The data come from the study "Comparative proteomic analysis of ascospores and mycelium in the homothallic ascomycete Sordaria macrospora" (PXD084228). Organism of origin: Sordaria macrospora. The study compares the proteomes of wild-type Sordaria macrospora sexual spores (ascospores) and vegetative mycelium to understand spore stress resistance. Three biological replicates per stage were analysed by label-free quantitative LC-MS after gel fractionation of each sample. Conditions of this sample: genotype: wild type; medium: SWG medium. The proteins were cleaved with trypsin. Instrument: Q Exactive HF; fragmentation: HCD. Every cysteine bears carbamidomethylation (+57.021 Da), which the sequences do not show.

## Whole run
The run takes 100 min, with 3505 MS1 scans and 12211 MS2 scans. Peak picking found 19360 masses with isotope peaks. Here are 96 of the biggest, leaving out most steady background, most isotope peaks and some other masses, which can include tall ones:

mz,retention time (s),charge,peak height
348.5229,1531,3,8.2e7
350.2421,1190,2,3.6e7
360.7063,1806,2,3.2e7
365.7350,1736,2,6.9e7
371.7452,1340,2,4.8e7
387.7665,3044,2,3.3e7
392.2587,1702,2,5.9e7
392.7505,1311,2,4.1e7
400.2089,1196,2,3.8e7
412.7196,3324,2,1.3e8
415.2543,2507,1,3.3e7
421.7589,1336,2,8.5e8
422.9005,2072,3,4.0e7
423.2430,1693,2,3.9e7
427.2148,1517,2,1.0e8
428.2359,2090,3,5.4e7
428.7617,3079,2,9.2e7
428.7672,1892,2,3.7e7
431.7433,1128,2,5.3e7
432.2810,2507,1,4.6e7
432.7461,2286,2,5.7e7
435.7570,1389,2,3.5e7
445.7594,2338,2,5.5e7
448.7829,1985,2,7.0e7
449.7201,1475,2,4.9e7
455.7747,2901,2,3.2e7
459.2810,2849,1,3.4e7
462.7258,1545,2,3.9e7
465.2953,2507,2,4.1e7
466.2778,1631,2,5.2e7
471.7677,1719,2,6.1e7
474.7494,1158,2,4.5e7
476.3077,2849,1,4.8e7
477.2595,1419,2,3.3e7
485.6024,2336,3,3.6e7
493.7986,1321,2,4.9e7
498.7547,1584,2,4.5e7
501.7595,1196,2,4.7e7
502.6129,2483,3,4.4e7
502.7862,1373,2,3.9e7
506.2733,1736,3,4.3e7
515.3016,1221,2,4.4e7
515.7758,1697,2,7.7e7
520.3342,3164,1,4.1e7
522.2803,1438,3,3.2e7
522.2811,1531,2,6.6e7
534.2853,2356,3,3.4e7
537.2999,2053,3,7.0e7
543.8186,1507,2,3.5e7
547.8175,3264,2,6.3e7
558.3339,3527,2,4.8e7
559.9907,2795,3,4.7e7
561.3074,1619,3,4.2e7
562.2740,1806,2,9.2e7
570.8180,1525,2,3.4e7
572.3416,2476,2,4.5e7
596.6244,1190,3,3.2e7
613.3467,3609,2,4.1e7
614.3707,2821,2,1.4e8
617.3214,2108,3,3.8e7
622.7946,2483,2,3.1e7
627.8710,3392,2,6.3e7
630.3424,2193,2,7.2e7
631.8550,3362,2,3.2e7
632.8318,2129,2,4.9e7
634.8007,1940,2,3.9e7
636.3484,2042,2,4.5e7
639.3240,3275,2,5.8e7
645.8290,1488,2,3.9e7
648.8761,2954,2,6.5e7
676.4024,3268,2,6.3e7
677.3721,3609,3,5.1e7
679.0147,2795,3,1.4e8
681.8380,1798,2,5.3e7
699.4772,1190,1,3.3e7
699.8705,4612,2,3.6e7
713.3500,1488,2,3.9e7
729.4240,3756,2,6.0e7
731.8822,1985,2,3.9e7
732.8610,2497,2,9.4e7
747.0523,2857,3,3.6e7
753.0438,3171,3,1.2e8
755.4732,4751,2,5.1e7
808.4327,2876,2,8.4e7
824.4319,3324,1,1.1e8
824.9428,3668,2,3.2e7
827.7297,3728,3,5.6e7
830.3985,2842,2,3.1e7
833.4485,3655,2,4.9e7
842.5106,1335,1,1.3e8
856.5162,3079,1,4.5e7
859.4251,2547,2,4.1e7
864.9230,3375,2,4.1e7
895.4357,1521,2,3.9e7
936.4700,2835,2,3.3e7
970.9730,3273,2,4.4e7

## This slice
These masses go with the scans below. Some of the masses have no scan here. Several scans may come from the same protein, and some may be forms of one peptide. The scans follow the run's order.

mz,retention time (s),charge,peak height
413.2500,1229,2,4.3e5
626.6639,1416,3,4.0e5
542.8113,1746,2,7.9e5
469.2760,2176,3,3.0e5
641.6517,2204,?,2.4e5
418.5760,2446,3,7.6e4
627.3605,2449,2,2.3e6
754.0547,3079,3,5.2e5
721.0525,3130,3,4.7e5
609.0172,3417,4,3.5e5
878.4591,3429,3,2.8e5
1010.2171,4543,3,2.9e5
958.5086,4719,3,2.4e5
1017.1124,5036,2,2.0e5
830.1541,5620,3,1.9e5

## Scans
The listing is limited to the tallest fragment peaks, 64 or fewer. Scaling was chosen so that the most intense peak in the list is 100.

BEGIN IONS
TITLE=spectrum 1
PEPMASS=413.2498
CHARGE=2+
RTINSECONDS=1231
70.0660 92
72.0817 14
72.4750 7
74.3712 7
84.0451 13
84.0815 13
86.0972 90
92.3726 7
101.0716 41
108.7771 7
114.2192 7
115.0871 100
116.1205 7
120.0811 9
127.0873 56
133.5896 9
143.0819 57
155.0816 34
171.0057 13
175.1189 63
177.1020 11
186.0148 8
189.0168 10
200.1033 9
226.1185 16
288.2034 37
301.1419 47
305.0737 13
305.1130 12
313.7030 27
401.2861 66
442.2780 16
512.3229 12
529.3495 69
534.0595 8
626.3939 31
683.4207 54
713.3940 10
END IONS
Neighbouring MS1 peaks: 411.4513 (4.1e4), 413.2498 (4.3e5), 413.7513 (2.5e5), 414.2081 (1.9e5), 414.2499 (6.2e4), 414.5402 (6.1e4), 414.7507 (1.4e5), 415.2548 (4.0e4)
Marked peaks:
ion	m/z
y1	175.1189
y2	288.2034
y3	401.2861
y4	529.3495
y5	626.3939
y5^2+	313.7030
y6	683.4207
b2	143.0819
b3	200.1033
y4-NH3	512.3229
a2	115.0871
internal GP-CO	127.0873
internal GP	155.0816
internal PQ	226.1185
Imm-P	70.0660
Imm-Q-NH3	84.0451
Imm-L/I	86.0972
Imm-Q	101.0716
Peptide: AAGPQLLR
Chance of being right: 0.99
Source protein: Macro domain-containing protein (SMACR_03037, A0A8S8ZV40)

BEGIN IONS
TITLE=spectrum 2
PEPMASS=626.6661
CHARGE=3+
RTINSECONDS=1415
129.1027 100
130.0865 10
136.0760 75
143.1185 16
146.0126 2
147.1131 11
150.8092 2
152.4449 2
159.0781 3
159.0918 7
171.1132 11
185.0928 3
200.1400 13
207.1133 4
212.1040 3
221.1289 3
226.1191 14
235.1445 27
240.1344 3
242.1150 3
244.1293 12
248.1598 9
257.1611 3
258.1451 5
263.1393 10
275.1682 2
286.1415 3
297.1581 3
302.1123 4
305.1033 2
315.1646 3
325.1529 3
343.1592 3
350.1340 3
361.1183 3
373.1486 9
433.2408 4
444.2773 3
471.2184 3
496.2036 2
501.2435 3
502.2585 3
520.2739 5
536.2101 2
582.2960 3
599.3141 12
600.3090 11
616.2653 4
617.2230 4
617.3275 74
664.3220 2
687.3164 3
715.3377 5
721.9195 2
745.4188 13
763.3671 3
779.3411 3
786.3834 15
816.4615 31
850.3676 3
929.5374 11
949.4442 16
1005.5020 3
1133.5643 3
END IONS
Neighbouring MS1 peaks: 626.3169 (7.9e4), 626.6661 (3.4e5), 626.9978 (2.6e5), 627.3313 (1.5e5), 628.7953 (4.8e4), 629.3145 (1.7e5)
Marked peaks:
ion	m/z
y1	147.1131
y2	275.1682
y4	433.2408
y5	520.2739
y6	617.3275
y7	745.4188
y8	816.4615
y9	929.5374
b2	171.1132
b3	286.1415
b5	600.3090
b6	715.3377
b7	786.3834
b8	949.4442
b10	1133.5643
y1-H2O	129.1027
y1-NH3	130.0865
y2-H2O	257.1611
y5-H2O	502.2585
y6-H2O	599.3141
b5-H2O	582.2960
a2	143.1185
a3	258.1451
internal GT	159.0781
internal PS	185.0928
internal AK	200.1400
internal PSG	242.1150
internal DK	244.1293
internal WD	302.1123
internal ADK	315.1646
internal PSGT	343.1592
internal DAY	350.1340
internal WDA	373.1486
internal PSGTQ	471.2184
internal ADKW	501.2435
Imm-Y	136.0760
Imm-W	159.0918
Peptide: VADKWDAYIAKPSGTQK
Chance of being right: 0.99
Source protein: Dienelactone hydrolase domain-containing protein (SMACR_09624, A0A8S8ZB47)

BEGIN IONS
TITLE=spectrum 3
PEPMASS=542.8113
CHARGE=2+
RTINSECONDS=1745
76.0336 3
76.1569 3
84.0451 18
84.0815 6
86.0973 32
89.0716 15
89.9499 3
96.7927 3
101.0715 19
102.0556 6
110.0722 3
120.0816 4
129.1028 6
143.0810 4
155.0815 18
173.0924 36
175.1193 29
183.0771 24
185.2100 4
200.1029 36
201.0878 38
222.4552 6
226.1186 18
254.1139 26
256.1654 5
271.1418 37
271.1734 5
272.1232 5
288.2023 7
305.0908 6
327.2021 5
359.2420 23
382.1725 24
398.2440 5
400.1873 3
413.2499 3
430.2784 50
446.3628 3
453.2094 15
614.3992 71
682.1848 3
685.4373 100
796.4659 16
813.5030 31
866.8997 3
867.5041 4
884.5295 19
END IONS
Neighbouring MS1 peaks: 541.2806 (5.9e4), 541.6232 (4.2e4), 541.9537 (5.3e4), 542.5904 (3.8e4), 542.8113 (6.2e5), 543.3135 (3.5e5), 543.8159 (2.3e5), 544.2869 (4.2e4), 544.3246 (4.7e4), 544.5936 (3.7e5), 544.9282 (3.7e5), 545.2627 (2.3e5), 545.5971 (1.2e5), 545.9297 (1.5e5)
Marked peaks:
ion	m/z
y1	175.1193
y2	288.2023
y3	359.2420
y4	430.2784
y6	614.3992
y7	685.4373
y8	813.5030
y9	884.5295
b2	201.0878
b3	272.1232
b4	400.1873
y2-NH3	271.1734
y4-NH3	413.2499
y8-NH3	796.4659
y9-NH3	867.5041
b2-H2O	183.0771
b3-H2O	254.1139
b4-H2O	382.1725
b5-H2O	453.2094
a1	102.0556
a2	173.0924
internal AA	143.0810
internal AQ	200.1029
internal AAL	256.1654
internal AAQ	271.1418
internal AALA	327.2021
Imm-E-H2O	84.0451
Imm-L/I	86.0973
Imm-Q	101.0715
Peptide: EAAQAALAAIR
Chance of being right: 0.99
Source protein: Macro domain-containing protein (SMACR_03037, A0A8S8ZV40)

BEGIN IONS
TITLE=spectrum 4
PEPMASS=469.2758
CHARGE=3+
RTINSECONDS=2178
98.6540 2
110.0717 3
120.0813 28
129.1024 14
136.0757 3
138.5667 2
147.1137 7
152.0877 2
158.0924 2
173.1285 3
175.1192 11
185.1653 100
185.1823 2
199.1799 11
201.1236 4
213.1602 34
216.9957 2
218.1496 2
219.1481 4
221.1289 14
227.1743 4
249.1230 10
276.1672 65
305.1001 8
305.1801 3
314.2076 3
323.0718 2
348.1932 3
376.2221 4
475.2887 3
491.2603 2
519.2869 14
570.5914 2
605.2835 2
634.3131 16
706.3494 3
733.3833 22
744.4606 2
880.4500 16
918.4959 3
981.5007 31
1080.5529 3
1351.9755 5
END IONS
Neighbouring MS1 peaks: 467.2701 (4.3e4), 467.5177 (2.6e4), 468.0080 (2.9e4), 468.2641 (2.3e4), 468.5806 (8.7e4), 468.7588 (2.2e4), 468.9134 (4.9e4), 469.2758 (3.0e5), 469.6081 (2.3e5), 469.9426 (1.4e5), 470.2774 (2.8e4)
Marked peaks:
ion	m/z
y1	175.1192
y2	276.1672
y4	519.2869
y5	634.3131
y6	733.3833
y7	880.4500
y8	981.5007
y8^2+	491.2603
y9	1080.5529
b2	213.1602
y1-NH3	158.0924
a2	185.1653
internal VT-CO	173.1285
internal II-CO	199.1799
internal VT	201.1236
internal TF-CO	221.1289
internal II	227.1743
internal TF	249.1230
internal IVT	314.2076
internal VTF	348.1932
Imm-F	120.0813
Peptide: VIIVTFVDKDTR
Chance of being right: 0.99
Source protein: Macro domain-containing protein (SMACR_03037, A0A8S8ZV40)

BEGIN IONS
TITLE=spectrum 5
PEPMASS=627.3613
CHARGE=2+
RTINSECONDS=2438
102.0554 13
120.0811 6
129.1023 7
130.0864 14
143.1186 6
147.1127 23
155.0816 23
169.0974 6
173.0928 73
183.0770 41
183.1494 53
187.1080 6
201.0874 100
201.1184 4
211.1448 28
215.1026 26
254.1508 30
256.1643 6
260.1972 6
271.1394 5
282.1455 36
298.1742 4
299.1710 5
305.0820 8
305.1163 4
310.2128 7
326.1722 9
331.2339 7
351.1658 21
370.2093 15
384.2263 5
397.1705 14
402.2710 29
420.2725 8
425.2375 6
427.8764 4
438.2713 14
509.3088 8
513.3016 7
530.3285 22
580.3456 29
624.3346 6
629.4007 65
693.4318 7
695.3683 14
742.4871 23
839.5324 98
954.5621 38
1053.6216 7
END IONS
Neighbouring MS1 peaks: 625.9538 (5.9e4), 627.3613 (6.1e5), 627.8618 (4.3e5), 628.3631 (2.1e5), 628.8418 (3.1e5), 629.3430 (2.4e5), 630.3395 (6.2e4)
Marked peaks:
ion	m/z
y1	147.1127
y2	260.1972
y3	331.2339
y4	402.2710
y5	530.3285
y6	629.4007
y7	742.4871
y8	839.5324
y8^2+	420.2725
y9	954.5621
y10	1053.6216
b2	201.0874
y1-H2O	129.1023
y1-NH3	130.0864
y5-NH3	513.3016
b2-H2O	183.0770
b3-H2O	282.1455
b4-H2O	397.1705
a1	102.0554
a2	173.0928
internal PI-CO	183.1494
internal VD-CO	187.1080
internal PI	211.1448
internal VD	215.1026
internal AAI	256.1643
internal QAA	271.1394
internal VQA	299.1710
internal PIV	310.2128
internal DPI	326.1722
internal VQAA	370.2093
internal QAAI	384.2263
internal VDPI	425.2375
internal PIVQ	438.2713
internal PIVQA	509.3088
internal PIVQAA	580.3456
Peptide: EAVDPIVQAAIK
Chance of being right: 0.99
Source protein: Dienelactone hydrolase domain-containing protein (SMACR_09624, A0A8S8ZB47)

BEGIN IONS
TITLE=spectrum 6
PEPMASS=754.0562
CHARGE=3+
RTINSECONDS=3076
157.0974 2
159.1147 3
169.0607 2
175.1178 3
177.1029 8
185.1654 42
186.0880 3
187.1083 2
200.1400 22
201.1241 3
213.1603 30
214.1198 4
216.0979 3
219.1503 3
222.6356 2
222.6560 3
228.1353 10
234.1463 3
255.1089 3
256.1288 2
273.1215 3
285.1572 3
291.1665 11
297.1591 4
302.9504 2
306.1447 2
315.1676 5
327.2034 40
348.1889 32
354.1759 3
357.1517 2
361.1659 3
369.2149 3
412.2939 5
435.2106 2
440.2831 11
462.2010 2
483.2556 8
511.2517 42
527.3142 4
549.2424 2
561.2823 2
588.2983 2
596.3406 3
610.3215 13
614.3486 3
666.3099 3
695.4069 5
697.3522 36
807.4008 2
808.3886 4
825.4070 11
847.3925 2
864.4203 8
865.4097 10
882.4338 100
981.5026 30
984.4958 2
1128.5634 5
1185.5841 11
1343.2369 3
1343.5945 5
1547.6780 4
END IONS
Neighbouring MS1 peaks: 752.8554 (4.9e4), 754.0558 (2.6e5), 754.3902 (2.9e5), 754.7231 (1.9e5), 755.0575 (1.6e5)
Marked peaks:
ion	m/z
y2	234.1463
y3	291.1665
y4	348.1889
y5	511.2517
y5^2+	256.1288
y6	610.3215
y7	697.3522
y8	825.4070
y9	882.4338
y10	981.5026
y11	1128.5634
y12	1185.5841
b2	213.1603
b3	327.2034
b4	440.2831
b5	527.3142
b6	614.3486
y8-H2O	807.4008
y8-NH3	808.3886
y9-H2O	864.4203
y9-NH3	865.4097
b6-H2O	596.3406
b7-H2O	695.4069
a2	185.1654
a4	412.2939
internal VG	157.0974
internal SV-CO	159.1147
internal GQ	186.0880
internal SV	187.1083
internal NI-CO	200.1400
internal IS	201.1241
internal VN	214.1198
internal QS	216.0979
internal NI	228.1353
internal GQS-H2O	255.1089
internal GQS	273.1215
internal VGQ	285.1572
internal TGF	306.1447
internal NIS	315.1676
Peptide: IVNISSVSSSTGFVGQSVYGGSK
Chance of being right: 0.99
Source protein: Ketoreductase domain-containing protein (SMACR_05535, A0A8S8ZXI2)

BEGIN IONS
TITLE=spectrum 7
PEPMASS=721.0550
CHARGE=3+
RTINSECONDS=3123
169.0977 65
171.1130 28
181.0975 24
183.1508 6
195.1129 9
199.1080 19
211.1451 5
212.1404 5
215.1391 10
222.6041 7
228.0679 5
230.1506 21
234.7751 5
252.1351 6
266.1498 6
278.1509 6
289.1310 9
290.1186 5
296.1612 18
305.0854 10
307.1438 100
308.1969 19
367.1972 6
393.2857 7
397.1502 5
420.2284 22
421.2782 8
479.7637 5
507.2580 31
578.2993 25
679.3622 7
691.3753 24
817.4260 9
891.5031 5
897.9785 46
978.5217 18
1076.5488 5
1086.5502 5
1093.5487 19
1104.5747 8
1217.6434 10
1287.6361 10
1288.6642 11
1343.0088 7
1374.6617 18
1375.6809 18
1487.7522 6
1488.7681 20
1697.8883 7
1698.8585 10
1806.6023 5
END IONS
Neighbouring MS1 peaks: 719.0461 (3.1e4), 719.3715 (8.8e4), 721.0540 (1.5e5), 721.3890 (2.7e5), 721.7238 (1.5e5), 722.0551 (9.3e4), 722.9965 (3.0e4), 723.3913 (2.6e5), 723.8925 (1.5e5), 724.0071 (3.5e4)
Marked peaks:
ion	m/z
y2	307.1438
y3	420.2284
y4	507.2580
y5	578.2993
y6	691.3753
y8	891.5031
y9	978.5217
y10	1093.5487
y12	1287.6361
y13	1374.6617
y14	1487.7522
y16	1697.8883
y17^2+	897.9785
b2	169.0977
b3	266.1498
b4	367.1972
y2-H2O	289.1310
y2-NH3	290.1186
y10-NH3	1076.5488
internal PT-CO	171.1130
internal PT-H2O	181.0975
internal PI-CO	183.1508
internal PP	195.1129
internal PT	199.1080
internal PI	211.1451
internal PPT-H2O	278.1509
internal PPT	296.1612
internal PPI	308.1969
internal PPIL	421.2782
Peptide: APPTPPILSGHDSSIIASICK
Chance of being right: 0.90
Source protein: CMP/dCMP-type deaminase domain-containing protein (SMACR_12837, A0A8S8ZZ39)

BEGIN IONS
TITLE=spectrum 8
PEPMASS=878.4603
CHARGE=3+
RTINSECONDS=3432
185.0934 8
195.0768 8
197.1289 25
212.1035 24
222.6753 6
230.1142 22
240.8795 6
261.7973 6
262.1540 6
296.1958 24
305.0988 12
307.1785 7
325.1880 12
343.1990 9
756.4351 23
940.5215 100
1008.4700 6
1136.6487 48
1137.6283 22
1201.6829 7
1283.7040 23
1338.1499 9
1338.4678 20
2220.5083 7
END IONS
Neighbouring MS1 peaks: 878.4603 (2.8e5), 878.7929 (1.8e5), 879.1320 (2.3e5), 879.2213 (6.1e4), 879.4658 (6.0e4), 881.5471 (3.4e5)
Marked peaks:
ion	m/z
y6	756.4351
y8	940.5215
y10	1136.6487
y11	1283.7040
b2	230.1142
b3	343.1990
b2-H2O	212.1035
b3-H2O	325.1880
internal PS	185.0934
internal PV	197.1289
internal PVV	296.1958
Peptide: QTLPVVVNDGPDDFPVPSPELNKR
Chance of being right: 0.90
Source protein: Macro domain-containing protein (SMACR_03037, A0A8S8ZV40)

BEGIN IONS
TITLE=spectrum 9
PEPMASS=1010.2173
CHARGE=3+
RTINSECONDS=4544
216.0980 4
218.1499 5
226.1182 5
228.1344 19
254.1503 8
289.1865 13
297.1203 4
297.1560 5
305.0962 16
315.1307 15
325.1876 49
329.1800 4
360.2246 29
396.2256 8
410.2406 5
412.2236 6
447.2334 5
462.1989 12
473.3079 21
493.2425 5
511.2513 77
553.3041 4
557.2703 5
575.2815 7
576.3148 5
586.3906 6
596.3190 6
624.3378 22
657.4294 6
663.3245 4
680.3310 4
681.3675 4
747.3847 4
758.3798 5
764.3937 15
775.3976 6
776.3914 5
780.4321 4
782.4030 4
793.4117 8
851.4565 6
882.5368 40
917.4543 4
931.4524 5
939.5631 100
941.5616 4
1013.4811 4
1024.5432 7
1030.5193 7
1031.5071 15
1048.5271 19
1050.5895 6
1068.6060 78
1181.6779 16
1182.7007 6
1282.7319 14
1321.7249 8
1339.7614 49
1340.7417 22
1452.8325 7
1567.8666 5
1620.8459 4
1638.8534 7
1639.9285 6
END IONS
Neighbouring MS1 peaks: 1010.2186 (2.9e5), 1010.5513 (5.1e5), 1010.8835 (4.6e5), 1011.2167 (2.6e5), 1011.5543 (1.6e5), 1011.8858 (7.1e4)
Marked peaks:
ion	m/z
y2	218.1499
y3	289.1865
y4	360.2246
y5	473.3079
y6	586.3906
y7	657.4294
y9	882.5368
y10	939.5631
y11	1068.6060
y12	1181.6779
y13	1282.7319
y14	1339.7614
y15	1452.8325
y16	1567.8666
b2	228.1344
b3	329.1800
b6	680.3310
b7	793.4117
y11-H2O	1050.5895
b4-H2O	412.2236
b5-H2O	575.2815
b7-H2O	775.3976
b7-NH3	776.3914
b10-H2O	1048.5271
internal NT	216.0980
internal PQ	226.1182
internal PQA	297.1560
internal QAD	315.1307
internal PVQ	325.1876
internal PVQA	396.2256
internal PQAI	410.2406
internal PVQAD	511.2513
internal PVQADI	624.3378
Peptide: LNTTYSISSVPVQADIGTLEGPQAIIAAAK
Chance of being right: 0.99
Source protein: Ketoreductase domain-containing protein (SMACR_05535, A0A8S8ZXI2)

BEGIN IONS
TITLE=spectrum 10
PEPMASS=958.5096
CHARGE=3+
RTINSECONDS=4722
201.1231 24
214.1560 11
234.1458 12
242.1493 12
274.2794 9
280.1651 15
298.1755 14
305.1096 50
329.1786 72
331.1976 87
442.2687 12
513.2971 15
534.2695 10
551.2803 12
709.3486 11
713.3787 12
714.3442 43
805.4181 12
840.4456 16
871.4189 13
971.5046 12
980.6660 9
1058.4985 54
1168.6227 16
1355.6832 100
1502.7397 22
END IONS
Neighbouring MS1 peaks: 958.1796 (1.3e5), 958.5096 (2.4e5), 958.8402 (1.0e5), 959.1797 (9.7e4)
Marked peaks:
ion	m/z
y2	234.1458
y3	331.1976
y5	551.2803
y6	714.3442
y10	1058.4985
y13	1355.6832
y14	1502.7397
b2	201.1231
b3	329.1786
b4	442.2687
b5	513.2971
b7	713.3787
b12-H2O	1168.6227
internal LQ-CO	214.1560
internal LQ	242.1493
internal PSI-H2O	280.1651
internal PSI	298.1755
Peptide: SLQIAAETGLTTIAFPSISTGVYGYPSK selected as M+1
Chance of being right: 0.90
Source protein: Macro domain-containing protein (SMACR_03037, A0A8S8ZV40)

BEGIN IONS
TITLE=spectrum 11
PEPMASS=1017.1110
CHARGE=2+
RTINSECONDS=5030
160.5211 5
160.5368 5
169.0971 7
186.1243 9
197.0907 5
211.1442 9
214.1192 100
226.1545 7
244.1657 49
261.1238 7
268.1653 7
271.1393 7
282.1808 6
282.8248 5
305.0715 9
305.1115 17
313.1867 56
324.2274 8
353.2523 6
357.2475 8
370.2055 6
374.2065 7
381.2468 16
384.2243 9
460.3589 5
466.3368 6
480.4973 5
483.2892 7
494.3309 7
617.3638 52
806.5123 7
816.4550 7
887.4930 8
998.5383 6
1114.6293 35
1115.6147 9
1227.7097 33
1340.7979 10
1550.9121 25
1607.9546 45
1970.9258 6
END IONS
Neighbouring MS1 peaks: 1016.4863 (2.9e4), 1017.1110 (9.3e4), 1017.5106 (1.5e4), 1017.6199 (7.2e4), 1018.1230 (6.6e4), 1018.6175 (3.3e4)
Marked peaks:
ion	m/z
y2	244.1657
y3	357.2475
y5	617.3638
y7	816.4550
y8	887.4930
y10	1114.6293
y11	1227.7097
y12	1340.7979
y14	1550.9121
y15	1607.9546
b2	214.1192
b3	313.1867
b5	483.2892
b8	806.5123
y2-H2O	226.1545
y9-NH3	998.5383
b2-NH3	197.0907
a2	186.1243
internal PL	211.1442
internal PY	261.1238
internal LGP	268.1653
internal QAA	271.1393
internal PLL	324.2274
internal VQAA	370.2055
internal PYL	374.2065
internal LGPL	381.2468
internal NVLG	384.2243
Peptide: VNVLGPLLLVQAAQPYLPK
Chance of being right: 0.99
Source protein: Ketoreductase domain-containing protein (SMACR_05535, A0A8S8ZXI2)

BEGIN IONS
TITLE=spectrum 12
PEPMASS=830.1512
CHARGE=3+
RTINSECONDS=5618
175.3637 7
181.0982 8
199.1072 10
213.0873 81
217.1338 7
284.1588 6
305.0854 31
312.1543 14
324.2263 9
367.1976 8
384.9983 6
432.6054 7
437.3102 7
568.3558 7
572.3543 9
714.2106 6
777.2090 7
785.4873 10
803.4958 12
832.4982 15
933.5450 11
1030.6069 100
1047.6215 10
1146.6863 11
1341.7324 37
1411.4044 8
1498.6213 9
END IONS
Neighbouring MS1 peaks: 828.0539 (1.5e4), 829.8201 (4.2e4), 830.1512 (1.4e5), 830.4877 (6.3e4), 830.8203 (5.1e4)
Marked peaks:
ion	m/z
y5	572.3543
y7	832.4982
y8	933.5450
y9	1030.6069
y12	1341.7324
b3	324.2263
b4	437.3102
b8	803.4958
b10	1047.6215
b11	1146.6863
b8-H2O	785.4873
internal PT-H2O	181.0982
internal PT	199.1072
internal PD	213.0873
internal VPD	312.1543
internal PAPT	367.1976
Peptide: LPLIPAPTPFVPDVPTFLNLIGR selected as M+1
Chance of being right: 0.90
Source protein: Small ribosomal subunit protein mS41 (SMACR_02530, A0A8S8ZLV9)

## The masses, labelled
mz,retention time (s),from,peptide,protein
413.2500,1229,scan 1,AAGPQLLR,Macro domain-containing protein (A0A8S8ZV40)
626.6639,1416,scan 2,VADKWDAYIAKPSGTQK,Dienelactone hydrolase domain-containing protein (A0A8S8ZB47)
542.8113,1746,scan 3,EAAQAALAAIR,Macro domain-containing protein (A0A8S8ZV40)
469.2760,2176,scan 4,VIIVTFVDKDTR,Macro domain-containing protein (A0A8S8ZV40)
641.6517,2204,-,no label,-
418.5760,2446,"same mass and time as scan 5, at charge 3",EAVDPIVQAAIK,Dienelactone hydrolase domain-containing protein (A0A8S8ZB47)
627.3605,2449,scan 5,EAVDPIVQAAIK,Dienelactone hydrolase domain-containing protein (A0A8S8ZB47)
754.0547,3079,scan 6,IVNISSVSSSTGFVGQSVYGGSK,Ketoreductase domain-containing protein (A0A8S8ZXI2)
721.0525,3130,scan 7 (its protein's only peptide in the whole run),APPTPPILSGHDSSIIASICK,CMP/dCMP-type deaminase domain-containing protein (A0A8S8ZZ39) (rests on one peptide)
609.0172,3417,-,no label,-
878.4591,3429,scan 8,QTLPVVVNDGPDDFPVPSPELNKR,Macro domain-containing protein (A0A8S8ZV40)
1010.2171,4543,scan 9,LNTTYSISSVPVQADIGTLEGPQAIIAAAK,Ketoreductase domain-containing protein (A0A8S8ZXI2)
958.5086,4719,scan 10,SLQIAAETGLTTIAFPSISTGVYGYPSK selected as M+1,Macro domain-containing protein (A0A8S8ZV40)
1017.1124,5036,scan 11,VNVLGPLLLVQAAQPYLPK,Ketoreductase domain-containing protein (A0A8S8ZXI2)
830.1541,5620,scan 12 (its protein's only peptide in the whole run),LPLIPAPTPFVPDVPTFLNLIGR selected as M+1,Small ribosomal subunit protein mS41 (A0A8S8ZLV9) (rests on one peptide)

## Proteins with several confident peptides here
- Scans 1, 3, 4, 8 and 10: 5 peptides of Macro domain-containing protein (SMACR_03037, A0A8S8ZV40). These scans cover residues 70-93, 130-137, 190-228 and 243-254 of its 276 residues.
- Scans 2 and 5: 2 peptides of Dienelactone hydrolase domain-containing protein (SMACR_09624, A0A8S8ZB47). These scans cover residues 27-43 and 113-124 of its 242 residues.
- Scans 6, 9 and 11: 3 peptides of Ketoreductase domain-containing protein (SMACR_05535, A0A8S8ZXI2). These scans cover residues 55-84, 125-143 and 149-171 of its 283 residues.